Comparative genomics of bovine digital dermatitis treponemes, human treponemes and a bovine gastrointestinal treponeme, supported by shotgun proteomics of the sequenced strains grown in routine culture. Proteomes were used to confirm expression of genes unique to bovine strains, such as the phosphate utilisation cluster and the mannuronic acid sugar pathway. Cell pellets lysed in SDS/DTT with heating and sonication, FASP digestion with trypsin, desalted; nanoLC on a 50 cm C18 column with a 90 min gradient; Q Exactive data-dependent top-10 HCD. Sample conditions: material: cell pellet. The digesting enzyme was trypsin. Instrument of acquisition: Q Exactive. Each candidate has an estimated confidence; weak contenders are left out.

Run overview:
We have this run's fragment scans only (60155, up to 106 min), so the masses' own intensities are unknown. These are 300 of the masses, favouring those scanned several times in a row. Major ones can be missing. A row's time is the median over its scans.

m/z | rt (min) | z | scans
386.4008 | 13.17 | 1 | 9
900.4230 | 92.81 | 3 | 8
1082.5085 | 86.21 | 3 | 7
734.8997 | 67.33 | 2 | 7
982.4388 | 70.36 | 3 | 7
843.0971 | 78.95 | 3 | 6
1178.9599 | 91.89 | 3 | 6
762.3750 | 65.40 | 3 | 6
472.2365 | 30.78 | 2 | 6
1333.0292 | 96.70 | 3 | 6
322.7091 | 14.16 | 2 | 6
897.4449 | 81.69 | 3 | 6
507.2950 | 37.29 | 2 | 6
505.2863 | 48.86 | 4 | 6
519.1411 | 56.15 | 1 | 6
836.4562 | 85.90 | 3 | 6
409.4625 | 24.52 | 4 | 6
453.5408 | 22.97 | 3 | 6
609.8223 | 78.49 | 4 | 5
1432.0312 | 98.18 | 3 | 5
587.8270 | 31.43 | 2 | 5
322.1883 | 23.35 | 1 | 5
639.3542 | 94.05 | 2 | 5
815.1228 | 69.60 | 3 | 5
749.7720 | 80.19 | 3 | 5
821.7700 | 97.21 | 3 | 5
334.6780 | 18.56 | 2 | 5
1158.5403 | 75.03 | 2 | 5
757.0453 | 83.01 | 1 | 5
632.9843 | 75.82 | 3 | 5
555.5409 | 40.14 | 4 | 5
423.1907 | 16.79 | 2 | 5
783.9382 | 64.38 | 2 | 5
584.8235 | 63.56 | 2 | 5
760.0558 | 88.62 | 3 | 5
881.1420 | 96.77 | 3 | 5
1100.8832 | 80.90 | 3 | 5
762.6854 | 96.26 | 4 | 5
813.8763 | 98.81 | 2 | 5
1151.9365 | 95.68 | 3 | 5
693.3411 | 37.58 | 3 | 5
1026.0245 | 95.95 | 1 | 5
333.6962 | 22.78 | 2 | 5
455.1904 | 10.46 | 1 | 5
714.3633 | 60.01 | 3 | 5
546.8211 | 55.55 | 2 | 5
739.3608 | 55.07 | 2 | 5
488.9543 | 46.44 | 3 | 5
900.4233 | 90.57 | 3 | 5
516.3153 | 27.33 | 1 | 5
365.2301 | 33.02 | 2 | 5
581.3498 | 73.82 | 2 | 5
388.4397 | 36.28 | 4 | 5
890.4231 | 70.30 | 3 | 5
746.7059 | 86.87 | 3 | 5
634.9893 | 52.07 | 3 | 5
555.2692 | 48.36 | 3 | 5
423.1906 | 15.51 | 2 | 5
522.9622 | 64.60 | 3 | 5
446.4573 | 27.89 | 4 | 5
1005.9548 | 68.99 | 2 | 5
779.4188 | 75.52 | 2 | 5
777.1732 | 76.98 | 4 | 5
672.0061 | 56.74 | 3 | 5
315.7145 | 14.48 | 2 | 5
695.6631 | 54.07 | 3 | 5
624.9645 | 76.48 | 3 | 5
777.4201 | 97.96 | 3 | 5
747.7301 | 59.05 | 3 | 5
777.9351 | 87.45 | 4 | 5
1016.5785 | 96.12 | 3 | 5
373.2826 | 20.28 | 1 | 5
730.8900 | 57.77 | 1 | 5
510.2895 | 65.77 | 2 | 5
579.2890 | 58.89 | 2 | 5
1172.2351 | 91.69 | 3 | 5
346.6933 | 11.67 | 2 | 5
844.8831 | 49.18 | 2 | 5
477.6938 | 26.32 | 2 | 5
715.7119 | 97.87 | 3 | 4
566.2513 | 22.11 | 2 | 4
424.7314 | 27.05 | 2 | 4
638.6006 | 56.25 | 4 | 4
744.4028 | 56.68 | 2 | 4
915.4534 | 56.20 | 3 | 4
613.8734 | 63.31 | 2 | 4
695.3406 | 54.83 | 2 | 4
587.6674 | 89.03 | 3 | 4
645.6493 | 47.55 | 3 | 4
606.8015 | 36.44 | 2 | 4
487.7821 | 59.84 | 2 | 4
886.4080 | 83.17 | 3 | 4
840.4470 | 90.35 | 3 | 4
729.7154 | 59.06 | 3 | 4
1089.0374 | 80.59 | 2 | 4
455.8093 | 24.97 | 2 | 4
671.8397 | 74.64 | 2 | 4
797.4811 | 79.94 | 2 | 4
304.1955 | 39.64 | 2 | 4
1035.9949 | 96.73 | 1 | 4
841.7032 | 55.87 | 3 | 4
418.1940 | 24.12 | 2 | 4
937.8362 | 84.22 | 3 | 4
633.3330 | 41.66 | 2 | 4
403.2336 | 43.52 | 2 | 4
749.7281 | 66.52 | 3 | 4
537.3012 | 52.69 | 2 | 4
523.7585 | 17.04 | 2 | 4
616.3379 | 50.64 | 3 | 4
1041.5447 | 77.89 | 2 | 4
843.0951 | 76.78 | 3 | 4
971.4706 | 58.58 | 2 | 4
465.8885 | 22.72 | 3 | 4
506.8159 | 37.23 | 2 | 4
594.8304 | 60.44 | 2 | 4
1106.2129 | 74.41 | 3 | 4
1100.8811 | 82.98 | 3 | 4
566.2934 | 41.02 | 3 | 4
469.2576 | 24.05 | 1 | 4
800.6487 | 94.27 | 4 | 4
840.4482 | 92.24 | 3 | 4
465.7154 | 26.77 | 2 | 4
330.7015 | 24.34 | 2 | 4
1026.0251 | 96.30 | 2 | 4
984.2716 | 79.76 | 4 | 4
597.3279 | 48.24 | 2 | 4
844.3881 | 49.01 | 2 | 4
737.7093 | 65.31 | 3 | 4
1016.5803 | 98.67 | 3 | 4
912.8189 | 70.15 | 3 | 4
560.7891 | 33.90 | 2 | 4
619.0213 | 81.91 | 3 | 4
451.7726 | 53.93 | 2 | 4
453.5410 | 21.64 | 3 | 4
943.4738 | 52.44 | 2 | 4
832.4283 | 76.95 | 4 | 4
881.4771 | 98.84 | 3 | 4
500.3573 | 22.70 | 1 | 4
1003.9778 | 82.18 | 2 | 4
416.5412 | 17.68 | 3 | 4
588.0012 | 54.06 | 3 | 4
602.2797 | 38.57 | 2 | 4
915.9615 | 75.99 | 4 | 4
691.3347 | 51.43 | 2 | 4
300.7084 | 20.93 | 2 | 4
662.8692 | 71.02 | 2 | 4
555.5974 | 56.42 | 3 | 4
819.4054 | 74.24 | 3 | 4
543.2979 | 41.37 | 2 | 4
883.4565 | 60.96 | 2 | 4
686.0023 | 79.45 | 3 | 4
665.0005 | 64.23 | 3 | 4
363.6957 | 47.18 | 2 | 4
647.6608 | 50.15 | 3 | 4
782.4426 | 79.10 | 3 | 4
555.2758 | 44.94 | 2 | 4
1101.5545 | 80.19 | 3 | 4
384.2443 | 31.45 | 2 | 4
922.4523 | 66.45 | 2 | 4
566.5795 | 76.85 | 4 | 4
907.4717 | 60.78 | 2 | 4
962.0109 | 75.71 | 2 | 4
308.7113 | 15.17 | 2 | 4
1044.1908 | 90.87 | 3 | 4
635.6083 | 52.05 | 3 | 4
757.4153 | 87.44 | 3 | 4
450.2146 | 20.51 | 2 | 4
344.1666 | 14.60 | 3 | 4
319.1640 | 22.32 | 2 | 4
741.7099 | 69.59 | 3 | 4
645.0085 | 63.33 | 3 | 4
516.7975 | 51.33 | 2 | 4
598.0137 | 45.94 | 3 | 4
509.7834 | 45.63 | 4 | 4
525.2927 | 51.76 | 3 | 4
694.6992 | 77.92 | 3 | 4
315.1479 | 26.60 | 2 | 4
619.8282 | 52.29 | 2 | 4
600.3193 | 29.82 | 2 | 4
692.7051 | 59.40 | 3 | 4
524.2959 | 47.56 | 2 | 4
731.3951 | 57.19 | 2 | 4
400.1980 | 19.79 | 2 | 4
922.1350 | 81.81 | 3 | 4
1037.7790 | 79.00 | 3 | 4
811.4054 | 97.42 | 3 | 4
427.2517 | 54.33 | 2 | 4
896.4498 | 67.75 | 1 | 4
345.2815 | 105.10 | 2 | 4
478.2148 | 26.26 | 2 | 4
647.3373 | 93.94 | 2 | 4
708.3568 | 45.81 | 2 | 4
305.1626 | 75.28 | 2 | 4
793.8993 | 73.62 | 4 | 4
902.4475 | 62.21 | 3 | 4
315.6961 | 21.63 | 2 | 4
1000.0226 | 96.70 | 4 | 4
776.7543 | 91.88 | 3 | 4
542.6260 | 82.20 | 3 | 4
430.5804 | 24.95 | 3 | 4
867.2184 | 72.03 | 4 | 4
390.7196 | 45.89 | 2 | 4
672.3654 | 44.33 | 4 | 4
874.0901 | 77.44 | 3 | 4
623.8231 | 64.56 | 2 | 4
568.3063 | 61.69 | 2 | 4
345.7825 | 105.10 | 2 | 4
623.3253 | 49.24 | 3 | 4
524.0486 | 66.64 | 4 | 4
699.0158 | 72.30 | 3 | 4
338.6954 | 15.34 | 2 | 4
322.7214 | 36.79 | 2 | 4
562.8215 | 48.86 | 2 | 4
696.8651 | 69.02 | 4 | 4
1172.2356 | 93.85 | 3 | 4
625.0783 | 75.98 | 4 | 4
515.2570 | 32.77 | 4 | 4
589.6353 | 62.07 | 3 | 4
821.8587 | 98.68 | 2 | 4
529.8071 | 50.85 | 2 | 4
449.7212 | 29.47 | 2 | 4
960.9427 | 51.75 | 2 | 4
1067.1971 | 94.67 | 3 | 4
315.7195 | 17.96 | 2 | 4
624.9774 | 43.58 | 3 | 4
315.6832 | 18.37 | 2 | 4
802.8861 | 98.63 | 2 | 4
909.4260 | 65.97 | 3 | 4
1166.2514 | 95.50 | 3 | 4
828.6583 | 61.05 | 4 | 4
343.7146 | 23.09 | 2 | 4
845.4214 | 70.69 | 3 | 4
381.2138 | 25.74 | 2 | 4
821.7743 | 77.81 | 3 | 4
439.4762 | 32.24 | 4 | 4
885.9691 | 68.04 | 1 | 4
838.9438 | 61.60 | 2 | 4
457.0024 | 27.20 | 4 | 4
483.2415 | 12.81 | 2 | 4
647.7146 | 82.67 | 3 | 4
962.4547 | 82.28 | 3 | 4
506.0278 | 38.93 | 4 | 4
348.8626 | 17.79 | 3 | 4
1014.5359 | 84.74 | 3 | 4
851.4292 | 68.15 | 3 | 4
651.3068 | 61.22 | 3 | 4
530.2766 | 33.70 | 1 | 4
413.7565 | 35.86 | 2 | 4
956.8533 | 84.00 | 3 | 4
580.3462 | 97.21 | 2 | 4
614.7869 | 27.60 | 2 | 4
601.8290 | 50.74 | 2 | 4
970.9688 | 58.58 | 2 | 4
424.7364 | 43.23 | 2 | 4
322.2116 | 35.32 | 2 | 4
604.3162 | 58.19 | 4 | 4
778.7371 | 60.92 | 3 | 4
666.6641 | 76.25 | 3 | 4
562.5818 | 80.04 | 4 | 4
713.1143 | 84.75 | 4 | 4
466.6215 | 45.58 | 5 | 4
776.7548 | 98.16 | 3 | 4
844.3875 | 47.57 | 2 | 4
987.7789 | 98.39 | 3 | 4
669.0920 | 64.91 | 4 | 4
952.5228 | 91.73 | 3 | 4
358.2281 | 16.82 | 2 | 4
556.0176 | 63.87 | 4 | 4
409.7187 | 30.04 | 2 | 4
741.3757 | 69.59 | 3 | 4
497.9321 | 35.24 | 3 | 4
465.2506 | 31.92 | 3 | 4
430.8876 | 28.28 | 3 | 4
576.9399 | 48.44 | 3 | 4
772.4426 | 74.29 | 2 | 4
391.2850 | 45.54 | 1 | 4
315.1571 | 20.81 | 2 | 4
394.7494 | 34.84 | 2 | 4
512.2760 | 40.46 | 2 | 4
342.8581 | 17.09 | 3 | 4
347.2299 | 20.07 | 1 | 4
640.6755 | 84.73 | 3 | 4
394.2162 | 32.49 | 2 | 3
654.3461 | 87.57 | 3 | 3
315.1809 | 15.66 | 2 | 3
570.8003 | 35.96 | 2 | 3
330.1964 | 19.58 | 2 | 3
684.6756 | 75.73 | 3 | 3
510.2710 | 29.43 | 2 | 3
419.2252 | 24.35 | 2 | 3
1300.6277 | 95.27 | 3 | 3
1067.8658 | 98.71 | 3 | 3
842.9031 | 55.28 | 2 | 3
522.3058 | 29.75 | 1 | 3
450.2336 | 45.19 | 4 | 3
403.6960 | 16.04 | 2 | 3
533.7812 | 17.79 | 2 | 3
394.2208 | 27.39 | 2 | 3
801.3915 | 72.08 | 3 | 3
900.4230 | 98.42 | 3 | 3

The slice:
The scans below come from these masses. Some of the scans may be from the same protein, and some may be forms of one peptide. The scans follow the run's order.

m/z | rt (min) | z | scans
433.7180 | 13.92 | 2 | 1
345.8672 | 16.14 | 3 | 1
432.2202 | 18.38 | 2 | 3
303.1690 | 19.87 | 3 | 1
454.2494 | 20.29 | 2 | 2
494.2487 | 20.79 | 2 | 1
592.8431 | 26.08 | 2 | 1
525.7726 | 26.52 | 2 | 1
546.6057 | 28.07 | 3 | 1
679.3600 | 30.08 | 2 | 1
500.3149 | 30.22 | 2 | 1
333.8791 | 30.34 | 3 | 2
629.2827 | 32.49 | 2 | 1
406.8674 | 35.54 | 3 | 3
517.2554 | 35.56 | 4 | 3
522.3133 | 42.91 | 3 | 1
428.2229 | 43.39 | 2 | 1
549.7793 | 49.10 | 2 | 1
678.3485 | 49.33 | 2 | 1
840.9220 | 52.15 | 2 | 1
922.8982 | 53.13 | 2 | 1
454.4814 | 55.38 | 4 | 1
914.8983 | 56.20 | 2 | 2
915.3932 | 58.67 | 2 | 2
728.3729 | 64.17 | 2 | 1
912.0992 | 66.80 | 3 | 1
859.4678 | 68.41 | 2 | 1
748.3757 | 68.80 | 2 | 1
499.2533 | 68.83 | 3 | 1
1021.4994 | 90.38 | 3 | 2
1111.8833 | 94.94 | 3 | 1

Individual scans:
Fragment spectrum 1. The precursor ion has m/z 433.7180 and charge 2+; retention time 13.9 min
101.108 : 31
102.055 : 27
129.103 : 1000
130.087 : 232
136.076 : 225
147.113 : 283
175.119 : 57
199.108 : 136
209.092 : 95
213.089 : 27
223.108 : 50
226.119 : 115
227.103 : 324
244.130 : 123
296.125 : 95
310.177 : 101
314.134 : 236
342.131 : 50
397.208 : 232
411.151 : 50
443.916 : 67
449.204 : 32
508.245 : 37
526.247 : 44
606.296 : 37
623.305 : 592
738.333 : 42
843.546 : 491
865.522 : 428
Suggested sequence: KDPESYK (prob. 99%)
Peak annotations: 101.11 a1; 102.06 imm E; 129.10 y1-H2O; 130.09 y1-NH3; 136.08 imm Y; 147.11 y1; 213.09 int DP; 226.12 b2-H2O; 227.10 b2-NH3; 244.13 b2; 296.13 int PES-H2O; 310.18 y2; 314.13 int PES; 342.13 int DPE; 397.21 y3; 508.25 y4-H2O; 526.25 y4; 623.31 y5; 738.33 y6

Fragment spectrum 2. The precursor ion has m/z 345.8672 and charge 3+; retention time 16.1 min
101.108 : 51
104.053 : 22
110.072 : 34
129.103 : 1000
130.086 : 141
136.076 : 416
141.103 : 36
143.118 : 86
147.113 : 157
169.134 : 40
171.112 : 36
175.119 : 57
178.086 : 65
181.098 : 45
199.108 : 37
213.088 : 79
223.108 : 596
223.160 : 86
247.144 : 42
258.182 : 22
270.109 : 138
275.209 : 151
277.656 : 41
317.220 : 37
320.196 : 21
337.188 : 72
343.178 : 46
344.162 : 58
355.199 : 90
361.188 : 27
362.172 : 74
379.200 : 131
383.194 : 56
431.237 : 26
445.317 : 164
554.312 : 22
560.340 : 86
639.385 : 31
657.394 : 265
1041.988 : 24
Suggested sequence: KSYPDGLKK (prob. 99%)
Peak annotations: 101.11 a1; 129.10 y1-H2O; 130.09 y1-NH3; 136.08 imm Y; 143.12 int GL-CO; 147.11 y1; 171.11 int GL; 181.10 b3-H2O++; 199.11 b2-NH3; 213.09 int PD; 223.16 y4++; 258.18 y2-NH3; 270.11 int PDG; 275.21 y2; 320.20 y6-H2O++; 361.19 b3-H2O; 362.17 b3-NH3; 379.20 b3; 383.19 int PDGL; 445.32 y4; 560.34 y5; 639.39 y6-H2O; 657.39 y6

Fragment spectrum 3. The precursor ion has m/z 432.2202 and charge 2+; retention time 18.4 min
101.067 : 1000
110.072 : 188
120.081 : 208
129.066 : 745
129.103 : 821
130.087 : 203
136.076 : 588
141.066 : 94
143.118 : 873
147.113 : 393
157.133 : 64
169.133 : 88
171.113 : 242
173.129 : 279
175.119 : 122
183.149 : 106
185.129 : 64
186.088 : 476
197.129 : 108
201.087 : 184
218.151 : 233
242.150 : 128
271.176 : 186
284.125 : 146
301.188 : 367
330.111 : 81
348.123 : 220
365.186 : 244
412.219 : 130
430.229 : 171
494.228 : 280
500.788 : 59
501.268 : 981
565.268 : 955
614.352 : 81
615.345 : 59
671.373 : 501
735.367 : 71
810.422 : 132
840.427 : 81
Suggested sequence: GAGLAEM[Oxidation]AK (prob. 99%)
Peak annotations: 129.07 b2; 129.10 y1-H2O; 130.09 y1-NH3; 147.11 y1; 186.09 b3; 218.15 y2; 242.15 int AGL; 301.19 y3-CH4SO; 330.11 int AEM[Oxidation]-H2O; 348.12 int AEM[Oxidation]; 365.19 y3; 430.23 y4-CH4SO; 494.23 y4; 501.27 y5-CH4SO; 565.27 y5; 614.35 y6-CH4SO; 671.37 y7-CH4SO; 735.37 y7

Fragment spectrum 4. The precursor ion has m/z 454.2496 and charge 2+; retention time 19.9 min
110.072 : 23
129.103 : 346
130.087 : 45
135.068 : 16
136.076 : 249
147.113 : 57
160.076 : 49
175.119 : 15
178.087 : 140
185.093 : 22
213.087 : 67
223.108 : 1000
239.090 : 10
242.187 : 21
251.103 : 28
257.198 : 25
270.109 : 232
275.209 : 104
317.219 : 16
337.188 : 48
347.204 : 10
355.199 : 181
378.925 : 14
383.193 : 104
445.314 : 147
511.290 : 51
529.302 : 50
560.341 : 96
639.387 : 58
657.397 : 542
Against scan 2, the neutral mass is about 128.10 Da lighter. Recurring here: scan 2's y1, y2, y4, y5 and y6. Moved by the same mass: scan 2's b3 to 251.10 (b2 here).
Suggested sequence: SYPDGLKK (prob. 99%)
Peak annotations: 129.10 y1-H2O; 130.09 y1-NH3; 136.08 imm Y; 147.11 y1; 185.09 int PD-CO; 213.09 int PD; 223.11 a2; 242.19 int LK; 251.10 b2; 257.20 y2-H2O; 270.11 int PDG; 275.21 y2; 383.19 int PDGL; 445.31 y4; 511.29 int PDGLK; 560.34 y5; 639.39 y6-H2O; 657.40 y6

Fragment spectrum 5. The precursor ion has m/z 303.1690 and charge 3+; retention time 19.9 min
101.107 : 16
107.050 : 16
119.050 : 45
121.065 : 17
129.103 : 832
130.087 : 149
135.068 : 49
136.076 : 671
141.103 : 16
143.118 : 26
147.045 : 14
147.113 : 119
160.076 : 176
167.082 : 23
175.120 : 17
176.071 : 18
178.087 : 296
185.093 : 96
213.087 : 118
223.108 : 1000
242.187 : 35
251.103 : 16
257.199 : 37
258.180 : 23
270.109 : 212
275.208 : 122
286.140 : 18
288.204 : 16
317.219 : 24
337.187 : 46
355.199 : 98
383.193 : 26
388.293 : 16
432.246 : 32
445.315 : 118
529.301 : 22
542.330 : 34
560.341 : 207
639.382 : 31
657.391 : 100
Suggested sequence: no reliable match

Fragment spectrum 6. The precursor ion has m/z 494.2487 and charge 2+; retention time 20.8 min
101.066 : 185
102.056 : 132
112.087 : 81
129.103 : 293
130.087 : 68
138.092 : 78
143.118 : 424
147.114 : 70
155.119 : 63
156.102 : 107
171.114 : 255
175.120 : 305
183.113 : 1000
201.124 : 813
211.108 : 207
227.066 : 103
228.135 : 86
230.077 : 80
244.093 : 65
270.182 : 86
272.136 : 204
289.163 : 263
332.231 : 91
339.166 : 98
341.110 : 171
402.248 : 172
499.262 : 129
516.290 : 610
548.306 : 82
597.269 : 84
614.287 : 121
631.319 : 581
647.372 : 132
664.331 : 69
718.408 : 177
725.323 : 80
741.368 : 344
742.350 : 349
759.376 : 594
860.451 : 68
Suggested sequence: EVQDNLNR (prob. 99%)
Peak annotations: 102.06 a1; 112.09 imm R-NH3; 175.12 y1; 201.12 a2; 211.11 b2-H2O; 228.14 int VQ; 230.08 int DN; 244.09 int QD; 272.14 y2-NH3; 289.16 y2; 339.17 b3-H2O; 402.25 y3; 499.26 y4-NH3; 516.29 y4; 614.29 y5-NH3; 631.32 y5; 741.37 y6-H2O; 742.35 y6-NH3; 759.38 y6
Apparently also in the isolation window: GIVAVTDKGK, charge 2, m/z 494.30; its peaks: 147.11 y1; 171.11 b2; 270.18 b3; 332.23 y3; 548.31 y5; 647.37 y6; 718.41 y7

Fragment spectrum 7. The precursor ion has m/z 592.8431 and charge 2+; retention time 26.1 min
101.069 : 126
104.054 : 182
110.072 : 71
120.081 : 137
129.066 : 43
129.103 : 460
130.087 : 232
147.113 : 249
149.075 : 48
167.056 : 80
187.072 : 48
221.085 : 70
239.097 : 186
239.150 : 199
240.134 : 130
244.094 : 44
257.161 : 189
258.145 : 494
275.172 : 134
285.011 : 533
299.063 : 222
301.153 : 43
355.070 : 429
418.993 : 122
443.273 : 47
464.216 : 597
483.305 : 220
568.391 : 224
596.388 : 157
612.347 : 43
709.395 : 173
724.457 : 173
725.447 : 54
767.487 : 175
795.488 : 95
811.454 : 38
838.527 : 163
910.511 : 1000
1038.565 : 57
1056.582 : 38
Suggested sequence: VRLNIQADQK (prob. 99%)
Peak annotations: 129.10 y1-H2O; 130.09 y1-NH3; 147.11 y1; 239.15 b2-NH3; 257.16 y2-H2O; 258.15 y2-NH3; 275.17 y2; 483.31 b4; 568.39 a5; 596.39 b5; 724.46 b6; 767.49 a7; 795.49 b7; 910.51 b8; 1038.57 b9

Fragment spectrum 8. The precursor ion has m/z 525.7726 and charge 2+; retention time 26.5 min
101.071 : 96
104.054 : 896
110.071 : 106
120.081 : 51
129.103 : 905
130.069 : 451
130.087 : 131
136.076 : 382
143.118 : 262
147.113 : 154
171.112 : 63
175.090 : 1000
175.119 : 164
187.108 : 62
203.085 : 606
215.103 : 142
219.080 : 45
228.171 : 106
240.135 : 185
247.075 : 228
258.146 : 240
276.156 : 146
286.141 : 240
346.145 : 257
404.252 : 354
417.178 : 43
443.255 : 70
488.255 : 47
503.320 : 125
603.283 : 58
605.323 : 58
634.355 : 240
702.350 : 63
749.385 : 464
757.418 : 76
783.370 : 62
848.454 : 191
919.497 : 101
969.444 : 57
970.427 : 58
Suggested sequence: MAVDMVKEK (prob. 99%)
Peak annotations: 104.05 imm M; 129.10 y1-H2O; 130.09 y1-NH3; 143.12 int AV-CO; 147.11 y1; 171.11 int AV; 175.09 a2; 187.11 int VD-CO; 203.09 b2; 215.10 int VD; 219.08 int DM-CO; 228.17 int VK; 247.08 int DM; 258.15 y2-H2O; 276.16 y2; 286.14 int AVD; 346.15 int VDM; 404.25 y3; 417.18 b4; 488.26 int MVKE; 503.32 y4; 634.36 y5; 749.39 y6; 848.45 y7; 919.50 y8

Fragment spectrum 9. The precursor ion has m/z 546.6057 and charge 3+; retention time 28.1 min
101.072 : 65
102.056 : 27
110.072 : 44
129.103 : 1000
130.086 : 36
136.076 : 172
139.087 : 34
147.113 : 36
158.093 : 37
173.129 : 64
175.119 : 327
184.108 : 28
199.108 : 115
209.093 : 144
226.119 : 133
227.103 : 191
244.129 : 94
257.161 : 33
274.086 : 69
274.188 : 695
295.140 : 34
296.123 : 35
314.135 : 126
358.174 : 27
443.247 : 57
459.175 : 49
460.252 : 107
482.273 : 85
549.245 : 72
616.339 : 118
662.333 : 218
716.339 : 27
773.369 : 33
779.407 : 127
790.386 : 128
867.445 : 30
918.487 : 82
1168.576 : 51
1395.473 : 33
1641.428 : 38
Relative to scan 1, the neutral mass is about 771.37 Da heavier. The peaks in common include scan 1's b2. Shifted by that mass: scan 1's y1 to 918.49 (y7 here), y3 to 1168.58 (y9 here).
Suggested sequence: KDPESYKQLC[Carbamidomethyl]DVR (prob. 99%)
Peak annotations: 101.07 imm Q; 102.06 imm E; 136.08 imm Y; 158.09 y1-NH3; 175.12 y1; 226.12 b2-H2O; 227.10 b2-NH3; 244.13 b2; 257.16 y2-NH3; 274.19 y2; 296.12 int PES-H2O; 314.14 int PES; 549.25 y4; 662.33 y5; 773.37 y6-NH3; 790.39 y6; 918.49 y7; 1168.58 y9

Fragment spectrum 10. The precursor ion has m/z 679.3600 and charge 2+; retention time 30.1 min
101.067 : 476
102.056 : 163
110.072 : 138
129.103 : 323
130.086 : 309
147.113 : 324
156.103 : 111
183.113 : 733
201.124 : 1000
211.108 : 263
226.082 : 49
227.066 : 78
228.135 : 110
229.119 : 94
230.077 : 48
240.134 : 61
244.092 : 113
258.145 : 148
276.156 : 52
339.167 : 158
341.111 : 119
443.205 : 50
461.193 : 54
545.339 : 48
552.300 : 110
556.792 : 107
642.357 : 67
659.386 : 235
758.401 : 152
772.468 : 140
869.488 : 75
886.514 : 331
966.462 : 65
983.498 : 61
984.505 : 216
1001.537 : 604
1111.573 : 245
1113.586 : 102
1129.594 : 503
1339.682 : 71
Relative to scan 6, the neutral mass is about 370.22 Da heavier. Shifted by that mass: scan 6's y1 to 545.34 (y4 here), y2 to 659.39 (y5 here), y3 to 772.47 (y6 here), y4 to 886.51 (y7 here), y5 to 1001.54 (y8 here).
Suggested sequence: EVQDNLNRLEK (prob. 99%)
Peak annotations: 102.06 a1; 129.10 y1-H2O; 130.09 y1-NH3; 147.11 y1; 201.12 a2; 211.11 b2-H2O; 228.14 int VQ; 229.12 b2; 230.08 int DN; 244.09 int QD; 258.15 y2-H2O; 276.16 y2; 339.17 b3-H2O; 545.34 y4; 556.79 y9-NH3++; 642.36 y5-NH3; 659.39 y5; 772.47 y6; 869.49 y7-NH3; 886.51 y7; 984.51 y8-NH3; 1001.54 y8; 1111.57 y9-H2O; 1129.59 y9

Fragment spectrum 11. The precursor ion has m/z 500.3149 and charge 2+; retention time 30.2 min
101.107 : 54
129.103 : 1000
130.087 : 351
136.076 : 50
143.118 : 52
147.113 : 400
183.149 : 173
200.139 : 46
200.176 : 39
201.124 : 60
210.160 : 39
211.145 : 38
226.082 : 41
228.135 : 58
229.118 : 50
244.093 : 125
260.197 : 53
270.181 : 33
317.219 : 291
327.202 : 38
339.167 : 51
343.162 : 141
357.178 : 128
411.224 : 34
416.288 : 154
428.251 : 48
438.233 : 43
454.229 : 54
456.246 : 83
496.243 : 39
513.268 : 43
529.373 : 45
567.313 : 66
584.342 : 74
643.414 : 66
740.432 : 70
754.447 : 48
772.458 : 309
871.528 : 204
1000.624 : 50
Suggested sequence: KVENLVGIK (prob. 99%)
Peak annotations: 101.11 a1; 129.10 y1-H2O; 130.09 y1-NH3; 147.11 y1; 200.14 int NL-CO; 200.18 a2; 201.12 int VE-CO; 210.16 b2-H2O; 211.15 b2-NH3; 226.08 int EN-H2O; 228.14 int NL; 229.12 int VE; 244.09 int EN; 260.20 y2; 270.18 int LVG; 317.22 y3; 327.20 int NLV; 339.17 int ENL-H2O; 343.16 int VEN; 357.18 int ENL; 416.29 y4; 454.23 b4-NH3; 456.25 int VENL; 529.37 y5; 567.31 b5-NH3; 584.34 b5; 643.41 y6; 740.43 b7; 754.45 y7-H2O; 772.46 y7; 871.53 y8

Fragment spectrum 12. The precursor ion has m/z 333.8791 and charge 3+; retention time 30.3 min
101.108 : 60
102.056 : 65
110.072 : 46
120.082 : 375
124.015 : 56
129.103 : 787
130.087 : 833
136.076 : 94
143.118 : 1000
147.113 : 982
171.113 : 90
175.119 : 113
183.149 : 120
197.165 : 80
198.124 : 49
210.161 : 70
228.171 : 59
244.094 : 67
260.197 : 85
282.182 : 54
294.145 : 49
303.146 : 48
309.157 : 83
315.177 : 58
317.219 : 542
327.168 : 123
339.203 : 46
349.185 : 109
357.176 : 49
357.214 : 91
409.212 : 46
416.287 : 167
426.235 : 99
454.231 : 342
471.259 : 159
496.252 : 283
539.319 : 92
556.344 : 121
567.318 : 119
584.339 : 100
Same neutral mass as scan 11, at another charge and at about the same time. Shared peaks include scan 11's b5, y1, y2, y3 and y4.
Suggested sequence: KVENLVGIK (prob. 99%)
Peak annotations: 101.11 a1; 102.06 imm E; 129.10 y1-H2O; 130.09 y1-NH3; 143.12 int GI-CO; 147.11 y1; 171.11 int GI; 210.16 b2-H2O; 228.17 b2; 244.09 int EN; 260.20 y2; 317.22 y3; 339.20 b3-H2O; 357.18 int ENL; 357.21 b3; 416.29 y4; 454.23 b4-NH3; 471.26 b4; 556.34 a5; 567.32 b5-NH3; 584.34 b5

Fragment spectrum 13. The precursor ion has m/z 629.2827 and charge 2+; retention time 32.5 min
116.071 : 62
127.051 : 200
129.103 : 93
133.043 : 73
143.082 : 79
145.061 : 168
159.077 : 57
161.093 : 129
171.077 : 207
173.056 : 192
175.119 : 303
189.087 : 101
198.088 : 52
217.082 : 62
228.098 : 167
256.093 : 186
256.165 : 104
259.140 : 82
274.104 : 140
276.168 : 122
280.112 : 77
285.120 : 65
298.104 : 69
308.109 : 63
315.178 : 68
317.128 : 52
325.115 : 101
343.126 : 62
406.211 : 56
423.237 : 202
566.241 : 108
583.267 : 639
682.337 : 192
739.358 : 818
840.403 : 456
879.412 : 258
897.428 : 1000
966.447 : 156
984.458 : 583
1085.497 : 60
Suggested sequence: GDTSGTGVC[Carbamidomethyl]FTR (prob. 99%)
Peak annotations: 133.04 imm C(cam); 145.06 a2; 159.08 int GT; 161.09 int TS-CO; 171.08 int TS-H2O; 173.06 b2; 175.12 y1; 189.09 int TS; 217.08 int DT; 256.09 b3-H2O; 259.14 y2-NH3; 274.10 b3; 276.17 y2; 280.11 int C[Carbamidomethyl]F-CO; 308.11 int C[Carbamidomethyl]F; 317.13 int GVC[Carbamidomethyl]; 343.13 b4-H2O; 406.21 y3-NH3; 423.24 y3; 566.24 y4-NH3; 583.27 y4; 682.34 y5; 739.36 y6; 840.40 y7; 879.41 y8-H2O; 897.43 y8; 966.45 y9-H2O; 984.46 y9; 1085.50 y10

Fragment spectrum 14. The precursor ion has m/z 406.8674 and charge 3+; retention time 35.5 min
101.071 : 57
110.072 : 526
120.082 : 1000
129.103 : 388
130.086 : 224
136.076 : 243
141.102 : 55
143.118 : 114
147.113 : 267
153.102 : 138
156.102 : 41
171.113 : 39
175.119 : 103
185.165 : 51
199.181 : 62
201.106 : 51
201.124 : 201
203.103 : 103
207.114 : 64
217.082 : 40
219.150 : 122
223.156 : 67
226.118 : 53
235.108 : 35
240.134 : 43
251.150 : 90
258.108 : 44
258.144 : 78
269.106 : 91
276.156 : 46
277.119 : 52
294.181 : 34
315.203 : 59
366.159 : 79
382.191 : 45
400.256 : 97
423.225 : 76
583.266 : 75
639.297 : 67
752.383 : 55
Suggested sequence: TPMHLSEFEK (prob. 99%)
Peak annotations: 110.07 imm H; 120.08 imm F; 129.10 y1-H2O; 130.09 y1-NH3; 147.11 y1; 171.11 a2; 201.12 int LS; 217.08 int SE; 223.16 int HL-CO; 251.15 int HL; 258.14 y2-H2O; 269.11 int MH; 276.16 y2; 277.12 int EF; 366.16 int PMH; 382.19 int MHL; 423.23 y3; 639.30 y5; 752.38 y6

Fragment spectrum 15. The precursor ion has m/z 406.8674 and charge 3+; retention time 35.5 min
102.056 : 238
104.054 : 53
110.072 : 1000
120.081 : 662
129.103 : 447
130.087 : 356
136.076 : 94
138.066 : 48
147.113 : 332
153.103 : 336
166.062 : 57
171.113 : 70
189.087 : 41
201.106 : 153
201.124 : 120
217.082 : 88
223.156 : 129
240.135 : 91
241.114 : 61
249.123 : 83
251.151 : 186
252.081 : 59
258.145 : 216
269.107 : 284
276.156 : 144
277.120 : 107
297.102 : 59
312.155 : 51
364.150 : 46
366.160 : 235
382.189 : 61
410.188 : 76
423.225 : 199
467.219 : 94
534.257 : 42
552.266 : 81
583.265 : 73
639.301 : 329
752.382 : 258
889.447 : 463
Same precursor as scan 14 and at about the same time. The peaks in common include scan 14's y1, y2, y3, y5 and y6.
Suggested sequence: TPMHLSEFEK (prob. 99%)
Peak annotations: 102.06 imm E; 104.05 imm M; 110.07 imm H; 120.08 imm F; 129.10 y1-H2O; 130.09 y1-NH3; 147.11 y1; 171.11 a2; 189.09 int SE-CO; 201.12 int LS; 217.08 int SE; 223.16 int HL-CO; 241.11 int MH-CO; 249.12 int EF-CO; 251.15 int HL; 258.15 y2-H2O; 269.11 int MH; 276.16 y2; 277.12 int EF; 364.15 int SEF; 366.16 int PMH; 382.19 int MHL; 423.23 y3; 534.26 y4-H2O; 552.27 y4; 639.30 y5; 752.38 y6; 889.45 y7

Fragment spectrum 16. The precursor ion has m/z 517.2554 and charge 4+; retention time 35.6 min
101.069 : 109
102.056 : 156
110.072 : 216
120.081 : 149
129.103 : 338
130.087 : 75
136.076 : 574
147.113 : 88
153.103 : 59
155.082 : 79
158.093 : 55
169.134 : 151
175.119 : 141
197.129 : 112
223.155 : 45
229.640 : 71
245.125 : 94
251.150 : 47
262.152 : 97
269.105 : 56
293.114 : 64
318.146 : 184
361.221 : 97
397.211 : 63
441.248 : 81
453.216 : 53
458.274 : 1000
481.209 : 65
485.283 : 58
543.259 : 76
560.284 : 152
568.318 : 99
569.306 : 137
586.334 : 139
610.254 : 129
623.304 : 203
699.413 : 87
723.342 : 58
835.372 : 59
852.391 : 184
Compared with scan 1, this peptide measures about 1199.57 Da heavier. Recurring here: scan 1's y1, y3 and y5.
Suggested sequence: TPMHLSEFEKKDPESYK (prob. 60%)
Peak annotations: 102.06 imm E; 110.07 imm H; 120.08 imm F; 129.10 y1-H2O; 130.09 y1-NH3; 136.08 imm Y; 147.11 y1; 397.21 y3; 623.30 y5

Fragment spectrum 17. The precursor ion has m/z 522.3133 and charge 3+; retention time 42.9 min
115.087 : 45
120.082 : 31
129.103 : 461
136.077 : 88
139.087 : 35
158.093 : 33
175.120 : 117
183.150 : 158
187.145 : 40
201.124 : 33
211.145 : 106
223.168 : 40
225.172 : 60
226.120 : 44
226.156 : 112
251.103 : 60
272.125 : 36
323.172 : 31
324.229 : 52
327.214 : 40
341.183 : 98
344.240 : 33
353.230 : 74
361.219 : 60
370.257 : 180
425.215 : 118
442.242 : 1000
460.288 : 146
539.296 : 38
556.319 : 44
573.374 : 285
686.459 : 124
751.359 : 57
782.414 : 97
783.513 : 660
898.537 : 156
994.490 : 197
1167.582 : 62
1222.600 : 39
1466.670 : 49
Suggested sequence: RLGDPKDPLLVSVR (prob. 99%)
Peak annotations: 158.09 y1-NH3; 175.12 y1; 183.15 int PL-CO; 211.15 int PL; 226.16 int PK; 324.23 int PLL; 327.21 b3; 341.18 int DPK; 361.22 y3; 425.22 b4-NH3; 442.24 b4; 460.29 y4; 539.30 b5; 573.37 y5; 686.46 y6; 782.41 b7; 783.51 y7; 898.54 y8
Apparently also in the isolation window: LDYTKEDIDSRPFSNMR, charge 4, m/z 522.50; its peaks: 751.36 y6; 994.49 y8; 1222.60 y10; 1466.67 y12

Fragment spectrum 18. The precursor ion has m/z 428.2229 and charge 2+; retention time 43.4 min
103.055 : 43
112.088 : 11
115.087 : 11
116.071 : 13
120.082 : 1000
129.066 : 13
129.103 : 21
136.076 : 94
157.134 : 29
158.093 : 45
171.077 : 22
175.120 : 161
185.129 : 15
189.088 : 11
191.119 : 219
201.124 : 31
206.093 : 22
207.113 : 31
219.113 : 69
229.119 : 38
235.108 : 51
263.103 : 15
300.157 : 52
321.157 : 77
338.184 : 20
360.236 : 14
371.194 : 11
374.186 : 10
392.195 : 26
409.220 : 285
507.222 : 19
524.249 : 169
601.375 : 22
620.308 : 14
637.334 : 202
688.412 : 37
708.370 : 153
Suggested sequence: FALDAYR (prob. 99%)
Peak annotations: 112.09 imm R-NH3; 120.08 imm F; 136.08 imm Y; 157.13 int AL-CO; 158.09 y1-NH3; 175.12 y1; 185.13 int AL; 191.12 a2; 201.12 int LD-CO; 207.11 int AY-CO; 219.11 b2; 229.12 int LD; 235.11 int AY; 300.16 int ALD; 321.16 y2-NH3; 338.18 y2; 371.19 int ALDA; 392.20 y3-NH3; 409.22 y3; 507.22 y4-NH3; 524.25 y4; 620.31 y5-NH3; 637.33 y5; 708.37 y6

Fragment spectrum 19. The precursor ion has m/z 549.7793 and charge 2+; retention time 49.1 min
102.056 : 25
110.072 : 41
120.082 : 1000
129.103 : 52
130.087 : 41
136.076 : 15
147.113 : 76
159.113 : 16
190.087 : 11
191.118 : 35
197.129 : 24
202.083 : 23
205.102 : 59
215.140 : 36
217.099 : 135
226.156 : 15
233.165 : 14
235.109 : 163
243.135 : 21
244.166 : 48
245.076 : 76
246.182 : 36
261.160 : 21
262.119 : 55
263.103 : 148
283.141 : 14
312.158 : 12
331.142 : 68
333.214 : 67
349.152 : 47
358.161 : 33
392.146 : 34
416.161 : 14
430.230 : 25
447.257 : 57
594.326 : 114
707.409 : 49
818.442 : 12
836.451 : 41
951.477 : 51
Suggested sequence: FDEIFNSVK (prob. 99%)
Peak annotations: 102.06 imm E; 120.08 imm F; 129.10 y1-H2O; 130.09 y1-NH3; 147.11 y1; 202.08 int NS; 215.14 int EI-CO; 233.17 int IF-CO; 235.11 a2; 243.14 int EI; 245.08 int DE; 246.18 y2; 261.16 int IF; 262.12 int FN; 263.10 b2; 331.14 int FNS-H2O; 333.21 y3; 349.15 int FNS; 358.16 int DEI; 392.15 b3; 430.23 y4-NH3; 447.26 y4; 594.33 y5; 707.41 y6; 818.44 y7-H2O; 836.45 y7; 951.48 y8

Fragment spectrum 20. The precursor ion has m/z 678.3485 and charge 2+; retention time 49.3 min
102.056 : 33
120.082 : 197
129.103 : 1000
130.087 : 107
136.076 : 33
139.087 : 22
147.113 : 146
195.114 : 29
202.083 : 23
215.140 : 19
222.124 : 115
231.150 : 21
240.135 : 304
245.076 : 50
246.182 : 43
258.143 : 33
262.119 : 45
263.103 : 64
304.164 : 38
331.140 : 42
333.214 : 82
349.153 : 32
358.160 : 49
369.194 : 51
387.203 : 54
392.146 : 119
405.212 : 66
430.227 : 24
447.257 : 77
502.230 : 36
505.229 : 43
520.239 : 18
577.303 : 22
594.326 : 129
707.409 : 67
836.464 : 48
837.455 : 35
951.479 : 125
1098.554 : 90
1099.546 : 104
Relative to scan 19, the neutral mass is about 257.14 Da heavier. Recurring here: that scan's y1, y2, y3, y4, y5, y6, y7 and y8. Moved by the same mass: scan 19's b2 to 520.24 (b4 here).
Suggested sequence: EKFDEIFNSVK (prob. 99%)
Peak annotations: 102.06 a1; 120.08 imm F; 129.10 y1-H2O; 130.09 y1-NH3; 147.11 y1; 202.08 int NS; 240.14 b2-H2O; 245.08 int DE; 246.18 y2; 258.14 b2; 262.12 int FN; 263.10 int FD; 331.14 int FNS-H2O; 333.21 y3; 349.15 int FNS; 358.16 int DEI; 387.20 b3-H2O; 392.15 int FDE; 405.21 b3; 430.23 y4-NH3; 447.26 y4; 502.23 b4-H2O; 505.23 int FDEI; 520.24 b4; 577.30 y5-NH3; 594.33 y5; 707.41 y6; 836.46 y7; 951.48 y8; 1098.55 y9

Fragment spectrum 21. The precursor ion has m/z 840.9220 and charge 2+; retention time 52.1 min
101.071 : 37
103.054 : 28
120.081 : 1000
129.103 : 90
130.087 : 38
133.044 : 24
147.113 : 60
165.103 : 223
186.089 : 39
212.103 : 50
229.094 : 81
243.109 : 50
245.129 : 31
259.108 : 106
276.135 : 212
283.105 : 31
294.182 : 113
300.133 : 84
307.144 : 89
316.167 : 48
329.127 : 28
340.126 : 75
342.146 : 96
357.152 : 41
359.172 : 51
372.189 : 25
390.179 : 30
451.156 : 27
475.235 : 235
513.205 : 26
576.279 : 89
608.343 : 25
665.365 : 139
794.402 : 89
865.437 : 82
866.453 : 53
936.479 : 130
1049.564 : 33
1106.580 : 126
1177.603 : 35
Suggested sequence: FQNNAGLAAEGSNLFK (prob. 99%)
Peak annotations: 101.07 imm Q; 120.08 imm F; 129.10 y1-H2O; 130.09 y1-NH3; 147.11 y1; 186.09 int NA; 229.09 int NN; 243.11 int QN; 259.11 b2-NH3; 276.14 b2; 294.18 y2; 300.13 int NNA; 357.15 int QNN; 372.19 int GSNL; 390.18 b3; 608.34 y5; 665.37 y6; 794.40 y7; 865.44 y8; 936.48 y9; 1049.56 y10; 1106.58 y11; 1177.60 y12

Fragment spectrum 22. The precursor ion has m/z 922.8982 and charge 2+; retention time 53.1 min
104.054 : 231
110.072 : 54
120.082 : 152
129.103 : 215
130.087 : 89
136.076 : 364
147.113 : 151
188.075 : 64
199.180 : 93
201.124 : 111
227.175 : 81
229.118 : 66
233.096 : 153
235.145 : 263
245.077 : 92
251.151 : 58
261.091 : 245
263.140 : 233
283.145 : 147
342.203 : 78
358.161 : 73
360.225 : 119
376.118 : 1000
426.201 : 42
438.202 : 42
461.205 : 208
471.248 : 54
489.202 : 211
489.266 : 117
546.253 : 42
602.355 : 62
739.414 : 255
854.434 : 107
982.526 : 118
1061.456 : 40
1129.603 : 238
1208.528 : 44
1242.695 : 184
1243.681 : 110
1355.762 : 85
Suggested sequence: YVYFFGNGSAEGDGSM[Oxidation]K (prob. 90%)
Peak annotations: 104.05 imm M; 120.08 imm F; 129.10 y1-H2O; 130.09 y1-NH3; 136.08 imm Y; 147.11 y1; 235.15 a2; 263.14 b2; 426.20 b3; 438.20 y4; 546.25 y6-CH4SO; 1061.46 y12-CH4SO
Apparently also in the isolation window: MEDILLFKDHLEGGVK, charge 2, m/z 922.49; its peaks: 261.09 b2; 360.23 y4; 376.12 b3; 489.20 b4; 489.27 y5; 602.36 y6; 739.41 y7; 854.43 y8; 982.53 y9; 1129.60 y10; 1355.76 y12

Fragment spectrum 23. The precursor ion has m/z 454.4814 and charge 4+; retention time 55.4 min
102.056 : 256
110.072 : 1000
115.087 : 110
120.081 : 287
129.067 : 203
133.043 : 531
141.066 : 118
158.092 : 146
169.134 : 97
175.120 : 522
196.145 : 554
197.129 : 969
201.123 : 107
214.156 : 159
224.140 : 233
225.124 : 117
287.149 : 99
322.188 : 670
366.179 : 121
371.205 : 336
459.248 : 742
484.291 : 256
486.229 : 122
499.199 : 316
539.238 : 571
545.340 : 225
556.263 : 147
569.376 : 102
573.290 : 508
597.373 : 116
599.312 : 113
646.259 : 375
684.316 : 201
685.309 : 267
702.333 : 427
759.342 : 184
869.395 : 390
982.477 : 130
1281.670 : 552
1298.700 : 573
Suggested sequence: QLC[Carbamidomethyl]DVRDLLENHFR (prob. 90%)
Peak annotations: 102.06 imm E; 110.07 imm H; 120.08 imm F; 133.04 imm C(cam); 158.09 y1-NH3; 175.12 y1; 214.16 a2; 224.14 b2-H2O; 225.12 b2-NH3; 287.15 y4++; 322.19 y2; 371.21 int DVR; 459.25 y3; 484.29 int VRDL; 486.23 int DVRD; 499.20 b4-H2O; 556.26 y4-NH3; 573.29 y4; 685.31 y5-NH3; 702.33 y5; 869.40 b7-H2O; 982.48 b8-H2O; 1281.67 y10-NH3; 1298.70 y10

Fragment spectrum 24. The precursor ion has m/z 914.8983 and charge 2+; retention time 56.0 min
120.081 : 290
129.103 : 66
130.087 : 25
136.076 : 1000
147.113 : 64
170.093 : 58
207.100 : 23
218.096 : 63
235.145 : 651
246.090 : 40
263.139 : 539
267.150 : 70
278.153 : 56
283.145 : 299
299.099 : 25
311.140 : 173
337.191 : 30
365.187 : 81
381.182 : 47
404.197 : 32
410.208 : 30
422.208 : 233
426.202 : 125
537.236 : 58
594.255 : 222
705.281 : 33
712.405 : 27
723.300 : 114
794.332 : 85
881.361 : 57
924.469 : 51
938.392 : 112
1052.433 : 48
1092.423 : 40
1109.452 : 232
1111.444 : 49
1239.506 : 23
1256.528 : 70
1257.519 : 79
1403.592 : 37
Compared with scan 22, the neutral mass is about 16.00 Da lighter. The peaks in common include that scan's b2, b3 and y1. Shifted by that mass: that scan's y4 to 422.21.
Suggested sequence: YVYFFGNGSAEGDGSMK (prob. 99%)
Peak annotations: 120.08 imm F; 129.10 y1-H2O; 130.09 y1-NH3; 136.08 imm Y; 147.11 y1; 235.15 a2; 263.14 b2; 278.15 y2; 283.15 int YF-CO; 311.14 int YF; 365.19 y3; 404.20 y4-H2O; 410.21 int VYF; 422.21 y4; 426.20 b3; 537.24 y5; 594.26 y6; 705.28 y7-H2O; 723.30 y7; 794.33 y8; 881.36 y9; 938.39 y10; 1052.43 y11; 1092.42 y12-NH3; 1109.45 y12; 1239.51 y13-NH3; 1256.53 y13; 1403.59 y14

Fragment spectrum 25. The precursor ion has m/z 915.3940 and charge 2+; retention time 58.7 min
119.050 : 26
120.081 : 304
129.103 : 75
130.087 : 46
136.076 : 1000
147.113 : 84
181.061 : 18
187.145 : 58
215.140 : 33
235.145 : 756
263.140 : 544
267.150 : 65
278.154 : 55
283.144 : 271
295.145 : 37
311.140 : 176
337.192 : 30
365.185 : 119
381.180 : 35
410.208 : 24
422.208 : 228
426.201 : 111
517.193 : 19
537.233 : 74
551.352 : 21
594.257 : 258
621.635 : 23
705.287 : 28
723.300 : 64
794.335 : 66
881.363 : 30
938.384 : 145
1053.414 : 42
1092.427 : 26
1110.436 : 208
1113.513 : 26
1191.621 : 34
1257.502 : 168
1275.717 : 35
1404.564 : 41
Compared with scan 24, the neutral mass is about 0.99 Da heavier. Recurring here: that scan's y3, y4, y5, y6, y7, y8, y9 and y10. Moved by the same mass: scan 24's y11 to 1053.41, y12 to 1110.44, y13 to 1257.50, y14 to 1404.56.
Suggested sequence: YVYFFGN[Deamidated]GSAEGDGSMK (prob. 99%)
Peak annotations: 120.08 imm F; 129.10 y1-H2O; 130.09 y1-NH3; 136.08 imm Y; 147.11 y1; 235.15 a2; 263.14 b2; 267.15 int FF-CO; 278.15 y2; 283.14 int YF-CO; 295.15 int FF; 311.14 int YF; 365.19 y3; 410.21 int VYF; 422.21 y4; 426.20 b3; 537.23 y5; 594.26 y6; 705.29 y7-H2O; 723.30 y7; 794.34 y8; 881.36 y9; 938.38 y10; 1053.41 y11; 1092.43 y12-H2O; 1110.44 y12; 1257.50 y13; 1404.56 y14

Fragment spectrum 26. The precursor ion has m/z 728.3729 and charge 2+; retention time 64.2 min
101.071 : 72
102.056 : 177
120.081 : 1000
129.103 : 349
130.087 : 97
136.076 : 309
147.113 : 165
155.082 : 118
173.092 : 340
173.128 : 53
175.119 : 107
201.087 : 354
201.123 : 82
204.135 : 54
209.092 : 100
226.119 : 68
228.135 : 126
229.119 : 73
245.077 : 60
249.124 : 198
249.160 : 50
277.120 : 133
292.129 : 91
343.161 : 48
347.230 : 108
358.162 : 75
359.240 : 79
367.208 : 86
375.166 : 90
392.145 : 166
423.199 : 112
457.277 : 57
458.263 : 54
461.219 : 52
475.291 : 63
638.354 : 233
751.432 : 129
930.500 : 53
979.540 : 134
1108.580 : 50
Suggested sequence: AEFEDLLYQTVK (prob. 99%)
Peak annotations: 101.07 imm Q; 102.06 imm E; 120.08 imm F; 129.10 y1-H2O; 130.09 y1-NH3; 136.08 imm Y; 147.11 y1; 173.09 a2; 173.13 int TV-CO; 201.09 b2; 201.12 int TV; 229.12 int DL; 245.08 int ED; 249.12 int EF-CO; 277.12 int EF; 292.13 int YQ; 347.23 y3; 358.16 int EDL; 367.21 y6-H2O++; 392.15 int FED; 457.28 y4-H2O; 458.26 y4-NH3; 475.29 y4; 638.35 y5; 751.43 y6; 979.54 y8; 1108.58 y9

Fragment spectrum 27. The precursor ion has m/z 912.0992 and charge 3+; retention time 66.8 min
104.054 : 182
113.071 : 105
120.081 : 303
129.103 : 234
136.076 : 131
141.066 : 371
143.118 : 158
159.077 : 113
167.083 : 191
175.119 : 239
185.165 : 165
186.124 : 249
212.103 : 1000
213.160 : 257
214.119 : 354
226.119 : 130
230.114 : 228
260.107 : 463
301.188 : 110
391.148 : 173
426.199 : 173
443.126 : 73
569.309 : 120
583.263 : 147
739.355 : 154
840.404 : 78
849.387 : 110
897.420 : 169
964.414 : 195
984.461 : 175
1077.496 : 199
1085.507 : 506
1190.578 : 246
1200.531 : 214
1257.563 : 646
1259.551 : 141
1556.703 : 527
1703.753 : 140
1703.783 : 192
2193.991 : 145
Compared with scan 13, this peptide measures about 1476.72 Da heavier. Shared peaks include scan 13's y1, y4, y6, y7, y8, y9 and y10.
Suggested sequence: GTAVNVMQMVFGNKGDTSGTGVC[Carbamidomethyl]FTR (prob. 99%)
Peak annotations: 104.05 imm M; 120.08 imm F; 141.07 b2-H2O; 159.08 b2; 175.12 y1; 186.12 int KG; 212.10 b3-H2O; 214.12 int VN; 230.11 b3; 260.11 int MQ; 391.15 int MQM; 426.20 b5-NH3; 583.26 y4; 739.36 y6; 840.40 y7; 897.42 y8; 984.46 y9; 1085.51 y10; 1200.53 y11; 1257.56 y12; 1556.70 y15; 1703.78 y16
Apparently also in the isolation window: STGEFLLIDEVSGGNMR, charge 2, m/z 912.95; its peaks: 849.39 y8; 964.41 y9; 1077.50 y10; 1190.58 y11

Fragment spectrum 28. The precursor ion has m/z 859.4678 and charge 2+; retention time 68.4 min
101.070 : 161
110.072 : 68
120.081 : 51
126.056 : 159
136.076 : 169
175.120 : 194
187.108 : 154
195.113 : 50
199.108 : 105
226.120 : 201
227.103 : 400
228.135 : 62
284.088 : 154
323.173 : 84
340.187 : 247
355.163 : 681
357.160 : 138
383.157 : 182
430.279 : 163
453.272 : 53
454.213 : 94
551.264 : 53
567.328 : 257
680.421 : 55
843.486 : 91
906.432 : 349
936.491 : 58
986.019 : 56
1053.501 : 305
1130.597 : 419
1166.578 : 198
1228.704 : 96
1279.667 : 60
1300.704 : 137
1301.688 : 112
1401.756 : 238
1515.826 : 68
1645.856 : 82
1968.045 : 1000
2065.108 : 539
Suggested sequence: VLPEIIFPENYVER (prob. 90%)
Peak annotations: 120.08 imm F; 136.08 imm Y; 175.12 y1; 906.43 y7; 1053.50 y8; 1166.58 y9; 1279.67 y10

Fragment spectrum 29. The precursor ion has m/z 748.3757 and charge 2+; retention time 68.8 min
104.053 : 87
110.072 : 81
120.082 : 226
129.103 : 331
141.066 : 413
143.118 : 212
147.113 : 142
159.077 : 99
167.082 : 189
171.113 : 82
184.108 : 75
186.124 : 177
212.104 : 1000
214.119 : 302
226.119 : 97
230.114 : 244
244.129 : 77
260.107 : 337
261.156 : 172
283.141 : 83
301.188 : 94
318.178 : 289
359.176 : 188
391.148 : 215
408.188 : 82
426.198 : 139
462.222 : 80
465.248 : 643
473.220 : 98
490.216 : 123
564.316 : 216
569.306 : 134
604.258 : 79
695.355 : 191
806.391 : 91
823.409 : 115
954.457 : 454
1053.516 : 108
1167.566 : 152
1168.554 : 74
Relative to scan 27, this peptide measures about 1238.54 Da lighter. The peaks in common include scan 27's b2 and b3. Shifted by that mass: scan 27's y16 to 465.25 (y4 here).
Suggested sequence: GTAVNVMQMVFGNK (prob. 99%)
Peak annotations: 104.05 imm M; 120.08 imm F; 129.10 y1-H2O; 141.07 b2-H2O; 143.12 int AV-CO; 147.11 y1; 159.08 b2; 171.11 int AV; 186.12 int VN-CO; 212.10 b3-H2O; 214.12 int VN; 230.11 b3; 244.13 y2-NH3; 260.11 int MQ; 261.16 y2; 318.18 y3; 359.18 int VMQ; 391.15 int MQM; 426.20 b5-NH3; 465.25 y4; 473.22 int NVMQ; 490.22 int VMQM; 564.32 y5; 695.36 y6; 806.39 y7-NH3; 823.41 y7; 954.46 y8; 1053.52 y9; 1167.57 y10

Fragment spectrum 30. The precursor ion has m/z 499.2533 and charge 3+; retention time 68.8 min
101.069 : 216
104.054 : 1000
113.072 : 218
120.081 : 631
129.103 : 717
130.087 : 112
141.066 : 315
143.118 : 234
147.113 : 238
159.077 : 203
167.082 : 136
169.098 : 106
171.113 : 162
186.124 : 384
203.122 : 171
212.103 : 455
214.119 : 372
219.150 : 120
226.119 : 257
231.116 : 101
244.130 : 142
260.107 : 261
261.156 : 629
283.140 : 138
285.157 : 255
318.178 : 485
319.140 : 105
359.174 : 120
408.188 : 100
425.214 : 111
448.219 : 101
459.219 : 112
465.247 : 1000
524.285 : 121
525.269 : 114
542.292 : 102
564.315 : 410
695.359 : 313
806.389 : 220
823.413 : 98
Same neutral mass as scan 29, at another charge and at about the same time. Shared peaks include that scan's b2, y1, y2, y3, y4, y5, y6 and y7.
Suggested sequence: GTAVNVMQMVFGNK (prob. 99%)
Peak annotations: 104.05 imm M; 120.08 imm F; 129.10 y1-H2O; 130.09 y1-NH3; 141.07 b2-H2O; 143.12 int AV-CO; 147.11 y1; 159.08 b2; 171.11 int AV; 186.12 int VN-CO; 203.12 int VM-CO; 212.10 b3-H2O; 214.12 int VN; 231.12 int VM; 244.13 y2-NH3; 260.11 int MQ; 261.16 y2; 285.16 int AVN; 318.18 y3; 319.14 int FGN; 359.17 int VMQ; 425.21 b5-H2O; 448.22 y4-NH3; 465.25 y4; 524.29 b6-H2O; 525.27 b6-NH3; 542.29 b6; 564.32 y5; 695.36 y6; 806.39 y7-NH3; 823.41 y7

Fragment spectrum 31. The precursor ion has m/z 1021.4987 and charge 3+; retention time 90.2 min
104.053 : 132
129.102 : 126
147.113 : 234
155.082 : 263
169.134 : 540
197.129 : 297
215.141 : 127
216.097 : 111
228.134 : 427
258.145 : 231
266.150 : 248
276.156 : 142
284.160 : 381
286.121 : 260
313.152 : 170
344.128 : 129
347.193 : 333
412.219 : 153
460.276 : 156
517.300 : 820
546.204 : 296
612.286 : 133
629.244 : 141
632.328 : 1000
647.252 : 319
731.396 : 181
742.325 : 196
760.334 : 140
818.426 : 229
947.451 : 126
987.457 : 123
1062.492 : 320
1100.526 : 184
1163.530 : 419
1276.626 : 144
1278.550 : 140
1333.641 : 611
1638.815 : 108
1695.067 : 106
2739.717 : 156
Suggested sequence: SGAPVSMPGMMETILNLGLTDESVN[Deamidated]GLAEK (prob. 99%)
Peak annotations: 104.05 imm M; 129.10 y1-H2O; 147.11 y1; 155.08 int PG; 169.13 int PV-CO; 197.13 int PV; 215.14 int TI; 216.10 b3; 228.13 int LN; 258.15 y2-H2O; 266.15 int PVS-H2O; 276.16 y2; 284.16 int PVS; 286.12 int MPG; 313.15 b4; 347.19 y3; 412.22 b5; 460.28 y4; 517.30 y5; 546.20 int PGMME; 612.29 b7-H2O; 632.33 y6; 647.25 int PGMMET; 731.40 y7; 818.43 y8; 947.45 y9; 1062.49 y10; 1163.53 y11; 1276.63 y12; 1333.64 y13

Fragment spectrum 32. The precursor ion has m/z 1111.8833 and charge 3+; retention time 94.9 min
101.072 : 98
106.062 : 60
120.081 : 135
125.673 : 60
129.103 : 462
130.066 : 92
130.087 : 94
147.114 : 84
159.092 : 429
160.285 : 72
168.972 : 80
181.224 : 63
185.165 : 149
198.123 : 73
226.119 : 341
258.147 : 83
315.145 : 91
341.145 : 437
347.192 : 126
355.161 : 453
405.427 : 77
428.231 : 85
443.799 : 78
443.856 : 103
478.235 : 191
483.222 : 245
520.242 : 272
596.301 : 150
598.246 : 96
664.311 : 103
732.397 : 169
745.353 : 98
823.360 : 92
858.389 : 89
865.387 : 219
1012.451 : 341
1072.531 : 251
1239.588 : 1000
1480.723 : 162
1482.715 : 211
Suggested sequence: VIKEDFPQDPQEQLWGAIGAVFNSWMAEK (prob. 90%)
Peak annotations: 101.07 imm Q; 120.08 imm F; 129.10 y1-H2O; 130.07 y2-NH3++; 130.09 y1-NH3; 147.11 y1; 159.09 imm W; 185.17 a2; 198.12 int PQ-CO; 226.12 int PQ; 258.15 y2-H2O; 315.15 int WGA; 341.15 int PQD; 347.19 y3; 355.16 int PQE; 428.23 int QLW; 478.24 y4; 483.22 int PQEQ; 520.24 int KEDF; 596.30 int PQEQL; 664.31 y5; 732.40 b6; 865.39 y7; 1012.45 y8; 1072.53 b9; 1239.59 y11; 1480.72 y14

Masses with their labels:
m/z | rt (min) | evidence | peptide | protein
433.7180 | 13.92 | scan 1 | KDPESYK | ppdK
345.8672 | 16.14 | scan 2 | KSYPDGLKK | ppdK
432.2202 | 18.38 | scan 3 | GAGLAEM[Oxidation]AK | ppdK
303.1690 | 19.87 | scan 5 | unlabelled | -
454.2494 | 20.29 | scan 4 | SYPDGLKK | ppdK
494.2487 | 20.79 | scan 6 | EVQDNLNR | ppdK
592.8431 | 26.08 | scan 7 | VRLNIQADQK | ppdK
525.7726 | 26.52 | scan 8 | MAVDMVKEK | ppdK
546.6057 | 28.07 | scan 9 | KDPESYKQLC[Carbamidomethyl]DVR | ppdK
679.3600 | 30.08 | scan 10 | EVQDNLNRLEK | ppdK
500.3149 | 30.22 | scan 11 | KVENLVGIK | ppdK
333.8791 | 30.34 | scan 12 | KVENLVGIK | ppdK
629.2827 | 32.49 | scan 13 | GDTSGTGVC[Carbamidomethyl]FTR | ppdK
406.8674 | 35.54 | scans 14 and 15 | TPMHLSEFEK | ppdK
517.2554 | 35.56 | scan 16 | TPMHLSEFEKKDPESYK (uncertain) | ppdK, if the peptide is right
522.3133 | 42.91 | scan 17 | RLGDPKDPLLVSVR | ppdK
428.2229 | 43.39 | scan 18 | FALDAYR | ppdK
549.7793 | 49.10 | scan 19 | FDEIFNSVK | ppdK
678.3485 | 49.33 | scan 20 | EKFDEIFNSVK | ppdK
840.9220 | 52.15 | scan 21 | FQNNAGLAAEGSNLFK | flgG
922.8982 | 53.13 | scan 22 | YVYFFGNGSAEGDGSM[Oxidation]K | ppdK
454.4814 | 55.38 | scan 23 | QLC[Carbamidomethyl]DVRDLLENHFR | ppdK
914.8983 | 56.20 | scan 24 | YVYFFGNGSAEGDGSMK | ppdK
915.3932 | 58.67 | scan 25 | YVYFFGN[Deamidated]GSAEGDGSMK | ppdK
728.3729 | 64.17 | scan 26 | AEFEDLLYQTVK | flgG
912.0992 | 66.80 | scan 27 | GTAVNVMQMVFGNKGDTSGTGVC[Carbamidomethyl]FTR | ppdK
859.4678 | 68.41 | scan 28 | VLPEIIFPENYVER | flgG
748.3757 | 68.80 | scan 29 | GTAVNVMQMVFGNK | ppdK
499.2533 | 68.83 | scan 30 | GTAVNVMQMVFGNK | ppdK
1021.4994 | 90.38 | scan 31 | SGAPVSMPGMMETILNLGLTDESVN[Deamidated]GLAEK | ppdK
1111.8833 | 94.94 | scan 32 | VIKEDFPQDPQEQLWGAIGAVFNSWMAEK | ppdK

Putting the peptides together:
- Scans 1, 2, 3, 4, 6, 7, 8, 9, 10, 11, 12, 13, 14, 15, 17, 18, 19, 20, 22, 23, 24, 25, 27, 29, 30, 31 and 32: 22 peptides of Pyruvate, phosphate dikinase (ppdK, A0A0B7GVS2, Treponema phagedenis). These scans cover residues 6-22, 29-37, 61-80, 85-128, 134-140, 156-166, 172-181, 206-234, 240-274, 302-332 and 364-372 of its 896 residues. Scan 16 may belong here too.
- Scans 21, 26 and 28: 3 peptides of Flagellar basal-body rod protein FlgG (flgG, A0A0B7GX41, Treponema phagedenis). These scans cover residues 39-50, 136-149 and 180-195 of its 264 residues.